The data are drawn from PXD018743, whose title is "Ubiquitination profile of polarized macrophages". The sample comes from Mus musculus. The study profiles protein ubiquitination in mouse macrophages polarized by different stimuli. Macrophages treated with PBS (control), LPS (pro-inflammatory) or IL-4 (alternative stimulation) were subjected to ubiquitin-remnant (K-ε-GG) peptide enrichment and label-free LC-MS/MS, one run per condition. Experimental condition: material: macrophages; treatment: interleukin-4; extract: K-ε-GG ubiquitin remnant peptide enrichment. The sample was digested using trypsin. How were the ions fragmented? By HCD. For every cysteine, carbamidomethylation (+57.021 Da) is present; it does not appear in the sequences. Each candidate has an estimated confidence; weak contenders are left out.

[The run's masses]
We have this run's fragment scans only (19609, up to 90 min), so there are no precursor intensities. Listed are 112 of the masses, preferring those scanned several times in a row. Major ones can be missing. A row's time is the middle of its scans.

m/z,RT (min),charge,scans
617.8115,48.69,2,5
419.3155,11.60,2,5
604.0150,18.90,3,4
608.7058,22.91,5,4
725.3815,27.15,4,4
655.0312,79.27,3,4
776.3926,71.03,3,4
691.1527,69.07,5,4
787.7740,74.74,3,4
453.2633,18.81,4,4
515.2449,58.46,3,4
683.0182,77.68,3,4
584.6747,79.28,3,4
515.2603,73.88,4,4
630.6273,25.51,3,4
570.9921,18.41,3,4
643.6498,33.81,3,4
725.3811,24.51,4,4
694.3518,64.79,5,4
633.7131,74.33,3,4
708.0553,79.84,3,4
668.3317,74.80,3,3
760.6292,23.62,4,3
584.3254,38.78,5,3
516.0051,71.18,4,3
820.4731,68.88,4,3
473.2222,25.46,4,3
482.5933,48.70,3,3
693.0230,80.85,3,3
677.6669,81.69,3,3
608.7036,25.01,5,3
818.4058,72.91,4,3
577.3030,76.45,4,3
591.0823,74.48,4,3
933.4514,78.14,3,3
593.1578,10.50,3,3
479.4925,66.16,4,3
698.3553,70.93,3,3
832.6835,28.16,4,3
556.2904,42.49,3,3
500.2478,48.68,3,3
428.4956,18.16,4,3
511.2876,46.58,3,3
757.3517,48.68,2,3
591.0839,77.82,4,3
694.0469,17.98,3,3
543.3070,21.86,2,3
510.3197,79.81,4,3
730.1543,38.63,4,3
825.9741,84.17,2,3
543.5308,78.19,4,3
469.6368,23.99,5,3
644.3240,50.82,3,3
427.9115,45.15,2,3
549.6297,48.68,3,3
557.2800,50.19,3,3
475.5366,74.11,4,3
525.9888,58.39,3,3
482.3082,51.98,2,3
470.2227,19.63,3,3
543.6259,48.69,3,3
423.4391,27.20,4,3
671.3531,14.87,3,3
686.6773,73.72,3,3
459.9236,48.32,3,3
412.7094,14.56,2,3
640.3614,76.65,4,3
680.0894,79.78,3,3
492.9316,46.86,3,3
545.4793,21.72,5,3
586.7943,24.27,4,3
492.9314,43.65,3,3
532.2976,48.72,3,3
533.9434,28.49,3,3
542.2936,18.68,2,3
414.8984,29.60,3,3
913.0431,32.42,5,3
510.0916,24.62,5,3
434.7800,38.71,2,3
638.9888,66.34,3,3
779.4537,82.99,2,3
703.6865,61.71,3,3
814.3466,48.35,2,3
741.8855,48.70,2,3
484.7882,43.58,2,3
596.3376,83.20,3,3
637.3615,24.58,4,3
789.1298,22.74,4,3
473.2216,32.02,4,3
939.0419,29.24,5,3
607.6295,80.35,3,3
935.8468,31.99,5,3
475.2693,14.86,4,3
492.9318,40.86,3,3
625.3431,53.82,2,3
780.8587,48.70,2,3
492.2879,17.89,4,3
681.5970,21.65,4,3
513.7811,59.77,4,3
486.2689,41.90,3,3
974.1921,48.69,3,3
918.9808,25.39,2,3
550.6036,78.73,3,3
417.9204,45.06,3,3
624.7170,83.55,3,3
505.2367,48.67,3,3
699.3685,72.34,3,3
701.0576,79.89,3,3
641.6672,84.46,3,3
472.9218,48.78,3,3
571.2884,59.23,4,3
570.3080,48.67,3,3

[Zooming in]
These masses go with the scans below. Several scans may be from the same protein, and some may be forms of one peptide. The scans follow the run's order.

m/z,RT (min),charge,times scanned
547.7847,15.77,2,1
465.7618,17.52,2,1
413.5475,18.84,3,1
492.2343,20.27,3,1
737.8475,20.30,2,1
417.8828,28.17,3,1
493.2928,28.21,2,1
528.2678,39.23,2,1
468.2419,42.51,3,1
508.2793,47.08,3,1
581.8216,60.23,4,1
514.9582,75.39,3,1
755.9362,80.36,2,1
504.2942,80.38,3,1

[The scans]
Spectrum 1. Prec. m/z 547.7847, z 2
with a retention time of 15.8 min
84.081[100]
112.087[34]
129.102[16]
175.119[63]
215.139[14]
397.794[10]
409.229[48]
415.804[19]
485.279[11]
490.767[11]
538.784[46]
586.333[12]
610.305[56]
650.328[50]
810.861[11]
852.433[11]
Interpretation: ELK(gg)SNPHR
How sure: 0.90
Competing matches: -
Peaks accounted for: [(112.087, "R-NH3 immonium"), (175.119, "y1"), (215.139, "a2"), (409.229, "y3"), (485.279, "b3"), (538.784, "prec-H2O^2"), (610.305, "y5"), (852.433, "y6")]

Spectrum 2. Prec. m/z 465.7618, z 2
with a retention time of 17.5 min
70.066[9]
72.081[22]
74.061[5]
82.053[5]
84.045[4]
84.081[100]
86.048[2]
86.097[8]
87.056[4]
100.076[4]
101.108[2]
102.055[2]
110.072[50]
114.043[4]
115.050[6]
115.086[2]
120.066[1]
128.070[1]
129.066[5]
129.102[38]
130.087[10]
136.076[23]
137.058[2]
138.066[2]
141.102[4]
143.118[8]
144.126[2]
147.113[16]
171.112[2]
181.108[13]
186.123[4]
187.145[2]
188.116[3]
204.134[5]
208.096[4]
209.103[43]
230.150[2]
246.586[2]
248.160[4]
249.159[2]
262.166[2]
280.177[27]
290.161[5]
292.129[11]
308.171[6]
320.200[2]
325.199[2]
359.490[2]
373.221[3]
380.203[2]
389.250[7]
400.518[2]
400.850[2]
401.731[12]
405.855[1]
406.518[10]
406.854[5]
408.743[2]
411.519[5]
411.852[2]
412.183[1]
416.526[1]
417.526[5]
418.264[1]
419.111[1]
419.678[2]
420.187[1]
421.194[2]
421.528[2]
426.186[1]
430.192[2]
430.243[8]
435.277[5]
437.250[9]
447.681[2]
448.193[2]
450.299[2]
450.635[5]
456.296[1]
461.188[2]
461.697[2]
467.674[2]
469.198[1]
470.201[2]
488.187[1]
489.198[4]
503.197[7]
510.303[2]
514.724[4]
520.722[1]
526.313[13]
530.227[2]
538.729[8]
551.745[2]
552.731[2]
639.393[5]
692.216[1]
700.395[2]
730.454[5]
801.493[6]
Interpretation: AGYLHK(gg)K
How sure: 0.90
Competing matches: -
Peaks accounted for: [(84.081, "K-NH3 immonium"), (86.097, "L/I immonium"), (101.108, "K immonium"), (110.072, "H immonium"), (129.066, "b2"), (129.102, "y1-H2O"), (130.087, "y1-NH3"), (136.076, "Y immonium"), (147.113, "y1"), (292.129, "b3"), (320.200, "y4^2"), (389.250, "y2"), (401.731, "y5^2"), (430.243, "y6^2"), (526.313, "y3"), (639.393, "y4")]

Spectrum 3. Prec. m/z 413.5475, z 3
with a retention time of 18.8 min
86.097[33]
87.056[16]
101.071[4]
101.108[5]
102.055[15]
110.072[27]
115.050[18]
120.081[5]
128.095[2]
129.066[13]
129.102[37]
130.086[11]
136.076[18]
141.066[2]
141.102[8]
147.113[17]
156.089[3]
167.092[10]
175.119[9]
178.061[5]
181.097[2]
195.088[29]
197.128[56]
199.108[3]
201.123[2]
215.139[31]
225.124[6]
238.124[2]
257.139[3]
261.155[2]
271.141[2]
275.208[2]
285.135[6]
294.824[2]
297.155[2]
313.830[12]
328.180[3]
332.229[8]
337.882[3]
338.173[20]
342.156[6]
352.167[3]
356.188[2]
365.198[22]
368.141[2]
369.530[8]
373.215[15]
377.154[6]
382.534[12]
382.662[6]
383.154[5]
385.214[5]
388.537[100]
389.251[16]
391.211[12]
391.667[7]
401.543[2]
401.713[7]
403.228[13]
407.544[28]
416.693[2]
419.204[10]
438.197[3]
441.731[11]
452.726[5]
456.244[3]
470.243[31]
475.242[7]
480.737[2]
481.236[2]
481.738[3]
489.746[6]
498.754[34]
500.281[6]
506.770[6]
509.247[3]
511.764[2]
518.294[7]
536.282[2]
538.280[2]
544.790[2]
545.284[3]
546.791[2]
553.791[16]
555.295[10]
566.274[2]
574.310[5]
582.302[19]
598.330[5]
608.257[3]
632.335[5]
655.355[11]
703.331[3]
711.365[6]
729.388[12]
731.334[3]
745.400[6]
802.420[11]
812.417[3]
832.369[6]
Interpretation: EIGHFHEK(gg)K
How sure: 0.99
Competing matches: -
Peaks accounted for: [(86.097, "L/I immonium"), (101.108, "K immonium"), (102.055, "a1"), (110.072, "H immonium"), (120.081, "F immonium"), (129.102, "y1-H2O"), (130.086, "y1-NH3"), (147.113, "y1"), (215.139, "a2"), (225.124, "b2-H2O"), (313.830, "y6^3"), (328.180, "y4^2"), (342.156, "internal GHF"), (352.167, "b6-H2O^2"), (389.251, "y2"), (401.713, "y5^2"), (407.544, "prec-H2O^3"), (416.693, "b7-H2O^2"), (419.204, "b4-H2O"), (470.243, "y6^2"), (489.746, "y7-H2O^2"), (498.754, "y7^2"), (500.281, "y3-H2O"), (509.247, "internal HEK(gg)"), (518.294, "y3"), (555.295, "y8^2"), (566.274, "b5-H2O"), (655.355, "y4"), (703.331, "b6-H2O"), (802.420, "y5"), (832.369, "b7-H2O")]

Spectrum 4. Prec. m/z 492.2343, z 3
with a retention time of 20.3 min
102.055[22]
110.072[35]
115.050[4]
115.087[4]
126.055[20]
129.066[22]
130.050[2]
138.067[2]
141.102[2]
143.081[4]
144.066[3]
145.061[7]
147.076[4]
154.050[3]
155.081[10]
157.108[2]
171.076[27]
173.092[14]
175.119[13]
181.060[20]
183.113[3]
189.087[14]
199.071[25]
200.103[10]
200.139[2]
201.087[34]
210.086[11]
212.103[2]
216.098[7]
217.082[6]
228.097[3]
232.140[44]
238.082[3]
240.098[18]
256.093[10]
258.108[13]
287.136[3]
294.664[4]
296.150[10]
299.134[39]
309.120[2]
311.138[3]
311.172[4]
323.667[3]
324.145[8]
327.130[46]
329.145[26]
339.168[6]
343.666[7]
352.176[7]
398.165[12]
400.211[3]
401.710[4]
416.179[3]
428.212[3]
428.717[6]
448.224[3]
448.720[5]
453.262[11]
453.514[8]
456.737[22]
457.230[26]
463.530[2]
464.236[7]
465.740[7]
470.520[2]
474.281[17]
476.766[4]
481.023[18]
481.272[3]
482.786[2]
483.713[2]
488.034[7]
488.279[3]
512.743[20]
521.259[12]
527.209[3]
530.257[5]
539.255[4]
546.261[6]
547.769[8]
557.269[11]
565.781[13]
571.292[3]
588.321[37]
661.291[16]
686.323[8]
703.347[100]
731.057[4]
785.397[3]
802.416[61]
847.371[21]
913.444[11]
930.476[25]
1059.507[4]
Interpretation: ESGAAEQVDNK(gg)GR
How sure: 0.99
Competing matches: -
Peaks accounted for: [(102.055, "a1"), (115.087, "internal AA-CO"), (129.066, "internal GA"), (143.081, "internal AA"), (145.061, "internal SG"), (157.108, "y1-H2O"), (173.092, "internal AE-CO"), (175.119, "y1"), (189.087, "a2"), (199.071, "b2-H2O"), (200.103, "internal GAA"), (201.087, "internal AE"), (216.098, "internal SGA"), (217.082, "b2"), (232.140, "y2"), (240.098, "internal EQ-H2O"), (256.093, "b3-H2O"), (258.108, "internal EQ"), (287.136, "internal SGAA"), (294.664, "y4^2"), (327.130, "b4-H2O"), (329.145, "internal AEQ"), (343.666, "y5-NH3^2"), (352.176, "y5^2"), (398.165, "b5-H2O"), (401.710, "y6^2"), (416.179, "b5"), (428.212, "internal AEQV"), (456.737, "y7-H2O^2"), (457.230, "y7-NH3^2"), (465.740, "y7^2"), (474.281, "y3"), (521.259, "y8-H2O^2"), (527.209, "b6-H2O"), (530.257, "y8^2"), (557.269, "y9-NH3^2"), (565.781, "y9^2"), (571.292, "y4-NH3"), (588.321, "y4"), (686.323, "y5-NH3"), (703.347, "y5"), (785.397, "y6-NH3"), (802.416, "y6"), (913.444, "y7-NH3"), (930.476, "y7")]

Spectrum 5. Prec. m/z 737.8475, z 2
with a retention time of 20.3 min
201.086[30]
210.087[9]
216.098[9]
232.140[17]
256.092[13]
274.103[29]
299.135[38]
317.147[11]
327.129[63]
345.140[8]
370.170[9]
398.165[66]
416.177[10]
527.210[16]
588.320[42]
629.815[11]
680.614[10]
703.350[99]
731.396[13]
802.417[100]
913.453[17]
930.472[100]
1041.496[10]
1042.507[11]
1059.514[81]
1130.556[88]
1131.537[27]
Same neutral mass as scan 4, at another charge and at about the same time. Shared peaks include that scan's b5, y2, y4, y5, y6 and y7.
Interpretation: ESGAAEQVDNK(gg)GR
How sure: 0.99
Competing matches: -
Peaks accounted for: [(201.086, "internal AE"), (216.098, "internal SGA"), (232.140, "y2"), (256.092, "b3-H2O"), (274.103, "b3"), (317.147, "a4"), (327.129, "b4-H2O"), (345.140, "b4"), (398.165, "b5-H2O"), (416.177, "b5"), (527.210, "b6-H2O"), (588.320, "y4"), (629.815, "y11^2"), (703.350, "y5"), (802.417, "y6"), (913.453, "y7-NH3"), (930.472, "y7"), (1041.496, "y8-H2O"), (1042.507, "y8-H2O 13C"), (1059.514, "y8"), (1130.556, "y9")]

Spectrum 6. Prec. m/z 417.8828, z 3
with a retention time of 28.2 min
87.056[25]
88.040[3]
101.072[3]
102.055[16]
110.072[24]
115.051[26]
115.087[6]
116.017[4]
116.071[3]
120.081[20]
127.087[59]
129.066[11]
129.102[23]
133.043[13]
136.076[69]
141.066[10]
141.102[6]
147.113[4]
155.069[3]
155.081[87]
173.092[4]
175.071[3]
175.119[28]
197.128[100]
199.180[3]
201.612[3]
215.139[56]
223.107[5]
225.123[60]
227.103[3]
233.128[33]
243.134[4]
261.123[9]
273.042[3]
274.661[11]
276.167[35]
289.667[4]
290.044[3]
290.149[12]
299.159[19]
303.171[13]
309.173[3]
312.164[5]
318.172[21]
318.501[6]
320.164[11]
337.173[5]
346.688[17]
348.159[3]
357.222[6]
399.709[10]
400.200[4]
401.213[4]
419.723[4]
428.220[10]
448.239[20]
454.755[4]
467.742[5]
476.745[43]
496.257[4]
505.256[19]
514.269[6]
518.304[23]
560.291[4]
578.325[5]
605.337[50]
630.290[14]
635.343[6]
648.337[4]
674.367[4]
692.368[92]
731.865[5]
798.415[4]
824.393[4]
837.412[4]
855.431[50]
Interpretation: ELGPYSSK(gg)TR
How sure: 0.99
Competing matches: -
Peaks accounted for: [(102.055, "a1"), (127.087, "internal GP-CO"), (136.076, "Y immonium"), (155.081, "internal GP"), (175.071, "internal SS"), (175.119, "y1"), (215.139, "a2"), (225.123, "b2-H2O"), (233.128, "internal PY-CO"), (243.134, "b2"), (261.123, "internal PY"), (276.167, "y2"), (303.171, "y4^2"), (337.173, "y8^3"), (346.688, "y5^2"), (428.220, "y6^2"), (467.742, "y7-H2O^2"), (476.745, "y7^2"), (505.256, "y8^2"), (518.304, "y3"), (605.337, "y4"), (692.368, "y5"), (855.431, "y6")]

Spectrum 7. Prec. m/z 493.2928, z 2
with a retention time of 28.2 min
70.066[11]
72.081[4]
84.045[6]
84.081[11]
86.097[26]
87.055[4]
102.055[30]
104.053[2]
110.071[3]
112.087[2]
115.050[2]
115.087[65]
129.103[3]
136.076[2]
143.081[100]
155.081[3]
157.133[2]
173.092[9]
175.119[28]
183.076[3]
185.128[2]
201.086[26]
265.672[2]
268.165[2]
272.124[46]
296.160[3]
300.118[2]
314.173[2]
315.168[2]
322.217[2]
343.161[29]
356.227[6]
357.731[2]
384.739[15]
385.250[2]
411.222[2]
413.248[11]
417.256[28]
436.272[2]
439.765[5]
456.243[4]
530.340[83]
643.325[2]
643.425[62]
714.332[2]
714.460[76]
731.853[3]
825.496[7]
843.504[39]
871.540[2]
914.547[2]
Interpretation: AAEAILK(gg)R
How sure: 0.98
Competing matches: -
Peaks accounted for: [(84.045, "E-H2O immonium"), (86.097, "L/I immonium"), (102.055, "E immonium"), (112.087, "R-NH3 immonium"), (115.087, "a2"), (143.081, "b2"), (157.133, "internal AI-CO"), (173.092, "internal AE-CO"), (175.119, "y1"), (183.076, "internal AE-H2O"), (185.128, "internal AI"), (201.086, "internal AE"), (272.124, "b3"), (296.160, "internal EAI-H2O"), (314.173, "internal EAI"), (315.168, "a4"), (322.217, "y4^2"), (343.161, "b4"), (356.227, "internal LK(gg)"), (357.731, "y5^2"), (413.248, "y6-H2O^2"), (417.256, "y2"), (456.243, "b5"), (530.340, "y3"), (643.425, "y4"), (714.460, "y5"), (825.496, "y6-H2O"), (843.504, "y6"), (914.547, "y7")]

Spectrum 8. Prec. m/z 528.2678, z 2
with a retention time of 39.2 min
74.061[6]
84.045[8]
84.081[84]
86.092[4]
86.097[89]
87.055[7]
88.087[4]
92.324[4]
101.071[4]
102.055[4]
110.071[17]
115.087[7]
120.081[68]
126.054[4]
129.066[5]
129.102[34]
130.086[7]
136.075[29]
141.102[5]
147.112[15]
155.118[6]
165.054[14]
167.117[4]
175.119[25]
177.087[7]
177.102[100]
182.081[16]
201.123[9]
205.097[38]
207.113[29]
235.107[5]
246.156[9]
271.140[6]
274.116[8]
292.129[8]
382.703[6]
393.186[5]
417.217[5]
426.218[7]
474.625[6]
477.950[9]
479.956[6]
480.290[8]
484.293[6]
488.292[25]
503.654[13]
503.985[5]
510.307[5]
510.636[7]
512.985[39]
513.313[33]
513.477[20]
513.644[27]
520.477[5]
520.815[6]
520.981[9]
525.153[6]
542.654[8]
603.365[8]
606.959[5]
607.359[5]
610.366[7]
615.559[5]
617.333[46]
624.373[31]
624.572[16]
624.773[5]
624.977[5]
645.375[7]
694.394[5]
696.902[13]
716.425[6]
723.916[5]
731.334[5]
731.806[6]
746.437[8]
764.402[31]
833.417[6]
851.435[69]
Interpretation: GFSFEK(gg)AR
How sure: 0.99
Competing matches: -
Peaks accounted for: [(84.045, "E-H2O immonium"), (102.055, "E immonium"), (120.081, "F immonium"), (175.119, "y1"), (177.102, "a2"), (205.097, "b2"), (246.156, "y2"), (274.116, "b3-H2O"), (292.129, "b3"), (382.703, "y5^2"), (417.217, "y6-H2O^2"), (426.218, "y6^2"), (488.292, "y3"), (617.333, "y4"), (764.402, "y5"), (833.417, "y6-H2O"), (851.435, "y6")]

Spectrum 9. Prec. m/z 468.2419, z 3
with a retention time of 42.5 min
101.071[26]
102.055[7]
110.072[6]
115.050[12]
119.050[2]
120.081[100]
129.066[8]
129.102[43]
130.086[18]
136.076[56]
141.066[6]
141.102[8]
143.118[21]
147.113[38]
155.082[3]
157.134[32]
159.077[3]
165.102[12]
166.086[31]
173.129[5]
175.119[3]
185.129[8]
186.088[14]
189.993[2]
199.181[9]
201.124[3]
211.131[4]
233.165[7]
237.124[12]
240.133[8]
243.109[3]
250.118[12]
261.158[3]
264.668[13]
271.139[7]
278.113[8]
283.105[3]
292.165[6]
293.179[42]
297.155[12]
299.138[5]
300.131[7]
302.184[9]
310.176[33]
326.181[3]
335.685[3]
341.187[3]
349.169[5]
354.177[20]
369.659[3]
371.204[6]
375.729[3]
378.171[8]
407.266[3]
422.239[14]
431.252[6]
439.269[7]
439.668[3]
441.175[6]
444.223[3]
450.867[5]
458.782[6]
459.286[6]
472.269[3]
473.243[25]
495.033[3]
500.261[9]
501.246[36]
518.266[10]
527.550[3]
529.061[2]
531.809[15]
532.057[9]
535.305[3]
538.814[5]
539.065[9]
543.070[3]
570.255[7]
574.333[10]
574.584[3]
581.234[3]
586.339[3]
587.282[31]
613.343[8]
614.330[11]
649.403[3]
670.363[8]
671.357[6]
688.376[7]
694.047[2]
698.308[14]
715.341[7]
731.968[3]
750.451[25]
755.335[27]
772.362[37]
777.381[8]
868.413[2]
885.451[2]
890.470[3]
Interpretation: QK(gg)FLGQNYYK
How sure: 0.99
Competing matches: -
Peaks accounted for: [(101.071, "a1"), (120.081, "F immonium"), (129.102, "y1-H2O"), (130.086, "y1-NH3"), (136.076, "Y immonium"), (147.113, "y1"), (186.088, "internal GQ"), (233.165, "internal FL-CO"), (237.124, "y3^2"), (243.109, "internal QN"), (250.118, "internal NY-CO"), (261.158, "internal FL"), (278.113, "internal NY"), (292.165, "y2-H2O"), (300.131, "internal GQN"), (310.176, "y2"), (335.685, "b5-H2O^2"), (354.177, "b2-NH3"), (371.204, "b2"), (378.171, "y6-NH3^2"), (441.175, "internal NYY"), (473.243, "y3"), (500.261, "b3-H2O"), (501.246, "b3-NH3"), (570.255, "y4-NH3"), (587.282, "y4"), (613.343, "b4-H2O"), (614.330, "b4-NH3"), (670.363, "b5-H2O"), (671.357, "b5-NH3"), (688.376, "b5"), (698.308, "y5-NH3"), (715.341, "y5"), (755.335, "y6-NH3"), (772.362, "y6"), (868.413, "y7-NH3"), (885.451, "y7")]

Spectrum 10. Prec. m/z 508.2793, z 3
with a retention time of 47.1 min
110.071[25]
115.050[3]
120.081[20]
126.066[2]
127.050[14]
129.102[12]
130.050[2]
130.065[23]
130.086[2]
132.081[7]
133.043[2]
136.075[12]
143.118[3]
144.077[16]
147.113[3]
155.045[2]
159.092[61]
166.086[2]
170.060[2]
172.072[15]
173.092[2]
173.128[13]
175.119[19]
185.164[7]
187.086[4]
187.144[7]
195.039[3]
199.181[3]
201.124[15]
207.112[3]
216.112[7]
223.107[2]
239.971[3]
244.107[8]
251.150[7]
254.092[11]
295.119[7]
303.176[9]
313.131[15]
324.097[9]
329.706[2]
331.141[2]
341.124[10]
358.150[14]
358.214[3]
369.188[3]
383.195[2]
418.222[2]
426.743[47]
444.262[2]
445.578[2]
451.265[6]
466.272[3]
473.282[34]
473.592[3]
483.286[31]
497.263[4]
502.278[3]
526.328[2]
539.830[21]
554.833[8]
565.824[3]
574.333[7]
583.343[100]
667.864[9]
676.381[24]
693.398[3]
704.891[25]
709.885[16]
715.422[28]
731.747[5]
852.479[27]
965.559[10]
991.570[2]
Interpretation: NGWSLLHK(gg)GIQR
How sure: 0.99
Competing matches: -
Peaks accounted for: [(110.071, "H immonium"), (144.077, "a2"), (155.045, "b2-NH3"), (159.092, "W immonium"), (172.072, "b2"), (173.128, "internal SL-CO"), (175.119, "y1"), (201.124, "internal SL"), (216.112, "internal GW-CO"), (244.107, "internal GW"), (251.150, "internal LH"), (303.176, "y2"), (313.131, "internal GWS-H2O"), (331.141, "internal GWS"), (341.124, "b3-NH3"), (358.150, "b3"), (358.214, "y5^2"), (426.743, "y6^2"), (451.265, "internal SLLH"), (473.282, "y4"), (483.286, "y7^2"), (502.278, "prec-H2O^3"), (539.830, "y8^2"), (574.333, "y9-H2O^2"), (583.343, "y9^2"), (667.864, "y10-NH3^2"), (676.381, "y10^2"), (704.891, "y11^2"), (715.422, "y5"), (852.479, "y6"), (965.559, "y7")]

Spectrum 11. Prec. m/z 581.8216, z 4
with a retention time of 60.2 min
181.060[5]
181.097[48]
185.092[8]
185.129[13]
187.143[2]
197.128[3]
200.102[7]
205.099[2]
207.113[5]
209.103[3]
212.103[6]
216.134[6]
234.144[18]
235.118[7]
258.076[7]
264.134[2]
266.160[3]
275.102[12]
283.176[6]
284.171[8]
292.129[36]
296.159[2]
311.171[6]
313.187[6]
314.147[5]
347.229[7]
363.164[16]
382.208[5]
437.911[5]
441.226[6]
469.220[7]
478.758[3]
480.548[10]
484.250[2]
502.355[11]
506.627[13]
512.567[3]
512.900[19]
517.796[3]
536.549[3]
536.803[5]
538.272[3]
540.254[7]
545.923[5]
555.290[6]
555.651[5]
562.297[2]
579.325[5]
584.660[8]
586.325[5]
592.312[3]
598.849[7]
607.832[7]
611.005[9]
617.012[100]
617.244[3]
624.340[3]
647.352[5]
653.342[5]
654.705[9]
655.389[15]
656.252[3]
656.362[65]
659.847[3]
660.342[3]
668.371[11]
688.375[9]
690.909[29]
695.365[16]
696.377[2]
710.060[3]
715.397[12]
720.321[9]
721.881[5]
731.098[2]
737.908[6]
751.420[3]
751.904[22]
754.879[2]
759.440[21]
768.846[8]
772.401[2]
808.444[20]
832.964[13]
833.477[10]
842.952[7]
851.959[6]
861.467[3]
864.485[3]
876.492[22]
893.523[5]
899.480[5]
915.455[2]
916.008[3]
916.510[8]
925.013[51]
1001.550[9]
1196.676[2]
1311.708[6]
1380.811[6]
Interpretation: AIGAQNLLTMPGGVAK(gg)AGYLHK
How sure: 0.99
Competing matches: -
Peaks accounted for: [(185.129, "b2"), (266.160, "y2-H2O"), (284.171, "y2"), (313.187, "b4"), (437.911, "y12^3"), (555.290, "b6"), (579.325, "y10^2"), (607.832, "y11^2"), (656.362, "y12^2"), (668.371, "b7"), (688.375, "y6"), (721.881, "y13^2"), (772.401, "y14^2"), (864.485, "b9-H2O"), (876.492, "y16-H2O^2"), (1001.550, "y8"), (1311.708, "y12")]

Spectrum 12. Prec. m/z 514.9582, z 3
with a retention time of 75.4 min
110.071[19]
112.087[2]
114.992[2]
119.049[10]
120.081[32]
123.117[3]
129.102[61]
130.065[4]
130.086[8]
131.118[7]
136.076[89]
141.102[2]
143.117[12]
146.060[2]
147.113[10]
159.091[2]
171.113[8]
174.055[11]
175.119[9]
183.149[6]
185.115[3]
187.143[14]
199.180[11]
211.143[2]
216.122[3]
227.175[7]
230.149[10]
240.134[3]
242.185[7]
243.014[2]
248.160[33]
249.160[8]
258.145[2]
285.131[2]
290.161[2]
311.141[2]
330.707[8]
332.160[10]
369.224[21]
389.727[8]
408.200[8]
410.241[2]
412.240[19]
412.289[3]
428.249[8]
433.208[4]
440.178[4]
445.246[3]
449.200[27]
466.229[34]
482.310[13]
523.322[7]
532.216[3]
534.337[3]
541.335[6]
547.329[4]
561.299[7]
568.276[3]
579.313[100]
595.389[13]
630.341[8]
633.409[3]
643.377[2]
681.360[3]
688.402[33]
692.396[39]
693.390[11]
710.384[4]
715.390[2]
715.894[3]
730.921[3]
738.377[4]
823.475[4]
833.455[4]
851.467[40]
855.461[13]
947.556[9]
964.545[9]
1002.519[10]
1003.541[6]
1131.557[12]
Interpretation: LGLKEFYILW(diox)TK
How sure: 0.90
Competing matches: -
Peaks accounted for: [(120.081, "F immonium"), (129.102, "y1-H2O"), (130.086, "y1-NH3"), (136.076, "Y immonium"), (143.117, "a2"), (147.113, "y1"), (159.091, "W immonium"), (171.113, "b2"), (199.180, "internal IL-CO"), (227.175, "internal IL"), (230.149, "y2-H2O"), (240.134, "internal KE-H2O"), (242.185, "internal LK"), (248.160, "y2"), (258.145, "internal KE"), (290.161, "y4^2"), (311.141, "internal FY"), (332.160, "internal LW(diox)"), (412.289, "b4"), (428.249, "internal GLKE"), (433.208, "internal LW(diox)T"), (440.178, "internal EFY"), (445.246, "internal ILW(diox)"), (449.200, "y3-NH3"), (466.229, "y3"), (523.322, "b5-H2O"), (541.335, "b5"), (561.299, "y4-H2O"), (568.276, "internal KEFY"), (579.313, "y4"), (630.341, "y9^2"), (688.402, "b6"), (692.396, "y5"), (715.390, "y11^2"), (715.894, "y11^2 13C"), (823.475, "a7"), (833.455, "b7-H2O"), (851.467, "b7"), (855.461, "y6"), (964.545, "b8"), (1002.519, "y7")]

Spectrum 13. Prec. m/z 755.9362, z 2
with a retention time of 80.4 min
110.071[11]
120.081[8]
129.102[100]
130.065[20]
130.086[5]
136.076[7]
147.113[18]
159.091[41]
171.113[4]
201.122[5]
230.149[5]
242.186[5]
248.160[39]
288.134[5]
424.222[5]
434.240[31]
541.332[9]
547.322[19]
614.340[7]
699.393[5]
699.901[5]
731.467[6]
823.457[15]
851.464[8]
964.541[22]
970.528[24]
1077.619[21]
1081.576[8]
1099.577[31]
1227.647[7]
Compared with scan 12, the neutral mass is about 31.99 Da lighter. The peaks in common include scan 12's b2, b5, b7, b8, y1 and y2. Shifted by that mass, divided by the ion's charge: scan 12's y3 to 434.240, y4 to 547.322, y6 to 823.457, y7 to 970.528, y9^2 to 614.340.
Interpretation: LGLKEFYILWTK
How sure: 0.99
Competing matches: -
Peaks accounted for: [(120.081, "F immonium"), (129.102, "y1-H2O"), (130.086, "y1-NH3"), (136.076, "Y immonium"), (147.113, "y1"), (159.091, "W immonium"), (171.113, "b2"), (230.149, "y2-H2O"), (242.186, "internal LK"), (248.160, "y2"), (288.134, "internal WT"), (424.222, "internal FYI"), (434.240, "y3"), (541.332, "b5"), (547.322, "y4"), (614.340, "y9^2"), (699.393, "y11^2"), (699.901, "y11^2 13C"), (823.457, "y6"), (851.464, "b7"), (964.541, "b8"), (970.528, "y7"), (1077.619, "b9"), (1081.576, "y8-H2O"), (1099.577, "y8")]

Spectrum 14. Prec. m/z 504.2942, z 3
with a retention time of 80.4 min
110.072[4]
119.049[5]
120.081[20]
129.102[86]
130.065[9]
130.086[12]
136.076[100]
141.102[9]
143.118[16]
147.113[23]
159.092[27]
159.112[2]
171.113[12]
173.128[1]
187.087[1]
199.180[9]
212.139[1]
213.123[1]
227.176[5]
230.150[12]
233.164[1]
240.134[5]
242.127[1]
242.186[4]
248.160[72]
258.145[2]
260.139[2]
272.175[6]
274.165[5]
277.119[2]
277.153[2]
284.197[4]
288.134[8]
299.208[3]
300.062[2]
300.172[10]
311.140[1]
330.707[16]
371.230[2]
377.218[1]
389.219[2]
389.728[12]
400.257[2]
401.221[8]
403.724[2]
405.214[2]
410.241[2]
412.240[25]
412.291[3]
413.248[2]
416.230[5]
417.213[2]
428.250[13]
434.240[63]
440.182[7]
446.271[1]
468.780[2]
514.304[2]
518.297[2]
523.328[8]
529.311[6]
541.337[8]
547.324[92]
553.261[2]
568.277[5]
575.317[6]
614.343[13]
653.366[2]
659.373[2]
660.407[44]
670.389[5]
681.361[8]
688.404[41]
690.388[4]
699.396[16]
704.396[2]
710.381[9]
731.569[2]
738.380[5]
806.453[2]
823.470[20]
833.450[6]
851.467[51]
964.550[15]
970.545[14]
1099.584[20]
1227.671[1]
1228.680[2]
The same neutral mass as scan 13, at another charge and at about the same time. The peaks in common include scan 13's y2, y3, y4, y6, y7, y8, y9^2 and y11^2.
Interpretation: LGLKEFYILWTK
How sure: 0.99
Competing matches: -
Peaks accounted for: [(120.081, "F immonium"), (129.102, "y1-H2O"), (130.086, "y1-NH3"), (136.076, "Y immonium"), (143.118, "a2"), (147.113, "y1"), (159.092, "W immonium"), (171.113, "b2"), (199.180, "internal IL-CO"), (227.176, "internal IL"), (230.150, "y2-H2O"), (240.134, "internal KE-H2O"), (242.186, "internal LK"), (248.160, "y2"), (258.145, "internal KE"), (260.139, "internal WT-CO"), (272.175, "internal LW-CO"), (274.165, "y4^2"), (277.119, "internal EF"), (277.153, "internal YI"), (284.197, "b3"), (288.134, "internal WT"), (299.208, "internal GLK"), (300.172, "internal LW"), (311.140, "internal FY"), (330.707, "y5^2"), (371.230, "internal LKE"), (401.221, "internal LWT"), (403.724, "y6-NH3^2"), (405.214, "internal KEF"), (412.240, "y6^2"), (412.291, "b4"), (416.230, "y3-H2O"), (417.213, "y3-NH3"), (428.250, "internal GLKE"), (434.240, "y3"), (440.182, "internal EFY"), (514.304, "internal ILWT"), (518.297, "internal LKEF"), (523.328, "b5-H2O"), (529.311, "y4-H2O"), (541.337, "b5"), (547.324, "y4"), (568.277, "internal KEFY"), (614.343, "y9^2"), (660.407, "y5"), (670.389, "b6-H2O"), (688.404, "b6"), (690.388, "y11-H2O^2"), (699.396, "y11^2"), (823.470, "y6"), (833.450, "b7-H2O"), (851.467, "b7"), (964.550, "b8"), (970.545, "y7"), (1099.584, "y8"), (1227.671, "y9"), (1228.680, "y9 13C")]

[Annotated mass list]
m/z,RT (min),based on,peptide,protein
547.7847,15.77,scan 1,ELK(gg)SNPHR,Ampd3
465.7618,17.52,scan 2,AGYLHK(gg)K,Sh3bp2
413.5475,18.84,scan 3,EIGHFHEK(gg)K,Sh3bp2
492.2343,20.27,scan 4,ESGAAEQVDNK(gg)GR,Ankfy1
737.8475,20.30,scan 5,ESGAAEQVDNK(gg)GR,Ankfy1
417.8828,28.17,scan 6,ELGPYSSK(gg)TR,Capn2
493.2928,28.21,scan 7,AAEAILK(gg)R,Ankfy1 (or a close relative)
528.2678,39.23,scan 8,GFSFEK(gg)AR,Sh3bp2
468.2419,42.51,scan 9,QK(gg)FLGQNYYK,Ampd3
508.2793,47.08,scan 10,NGWSLLHK(gg)GIQR,Ankfy1
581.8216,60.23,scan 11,AIGAQNLLTMPGGVAK(gg)AGYLHK,Sh3bp2
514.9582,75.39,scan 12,LGLKEFYILW(diox)TK,Capn2
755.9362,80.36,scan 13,LGLKEFYILWTK,Capn2
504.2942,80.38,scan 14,LGLKEFYILWTK,Capn2

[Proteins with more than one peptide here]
- Scans 1 and 9: 2 peptides of AMP deaminase 3 (Ampd3, O08739). These scans cover residues 298-305 and 711-720 of its 766 residues.
- Scans 2, 3, 8 and 11: 4 peptides of SH3 domain-binding protein 2 (Sh3bp2, Q06649). These scans cover residues 14-36, 128-136 and 423-430 of its 559 residues.
- Scans 4, 5, 7 and 10: 3 peptides of Rabankyrin-5 (Ankfy1, Q810B6). These scans cover residues 288-299 and 852-872 of its 1169 residues. 1 of the peptides could also come from a close relative.
- Scans 6, 12, 13 and 14: 2 peptides of Calpain-2 catalytic subunit (Capn2, O08529). These scans cover residues 62-71 and 592-603 of its 700 residues.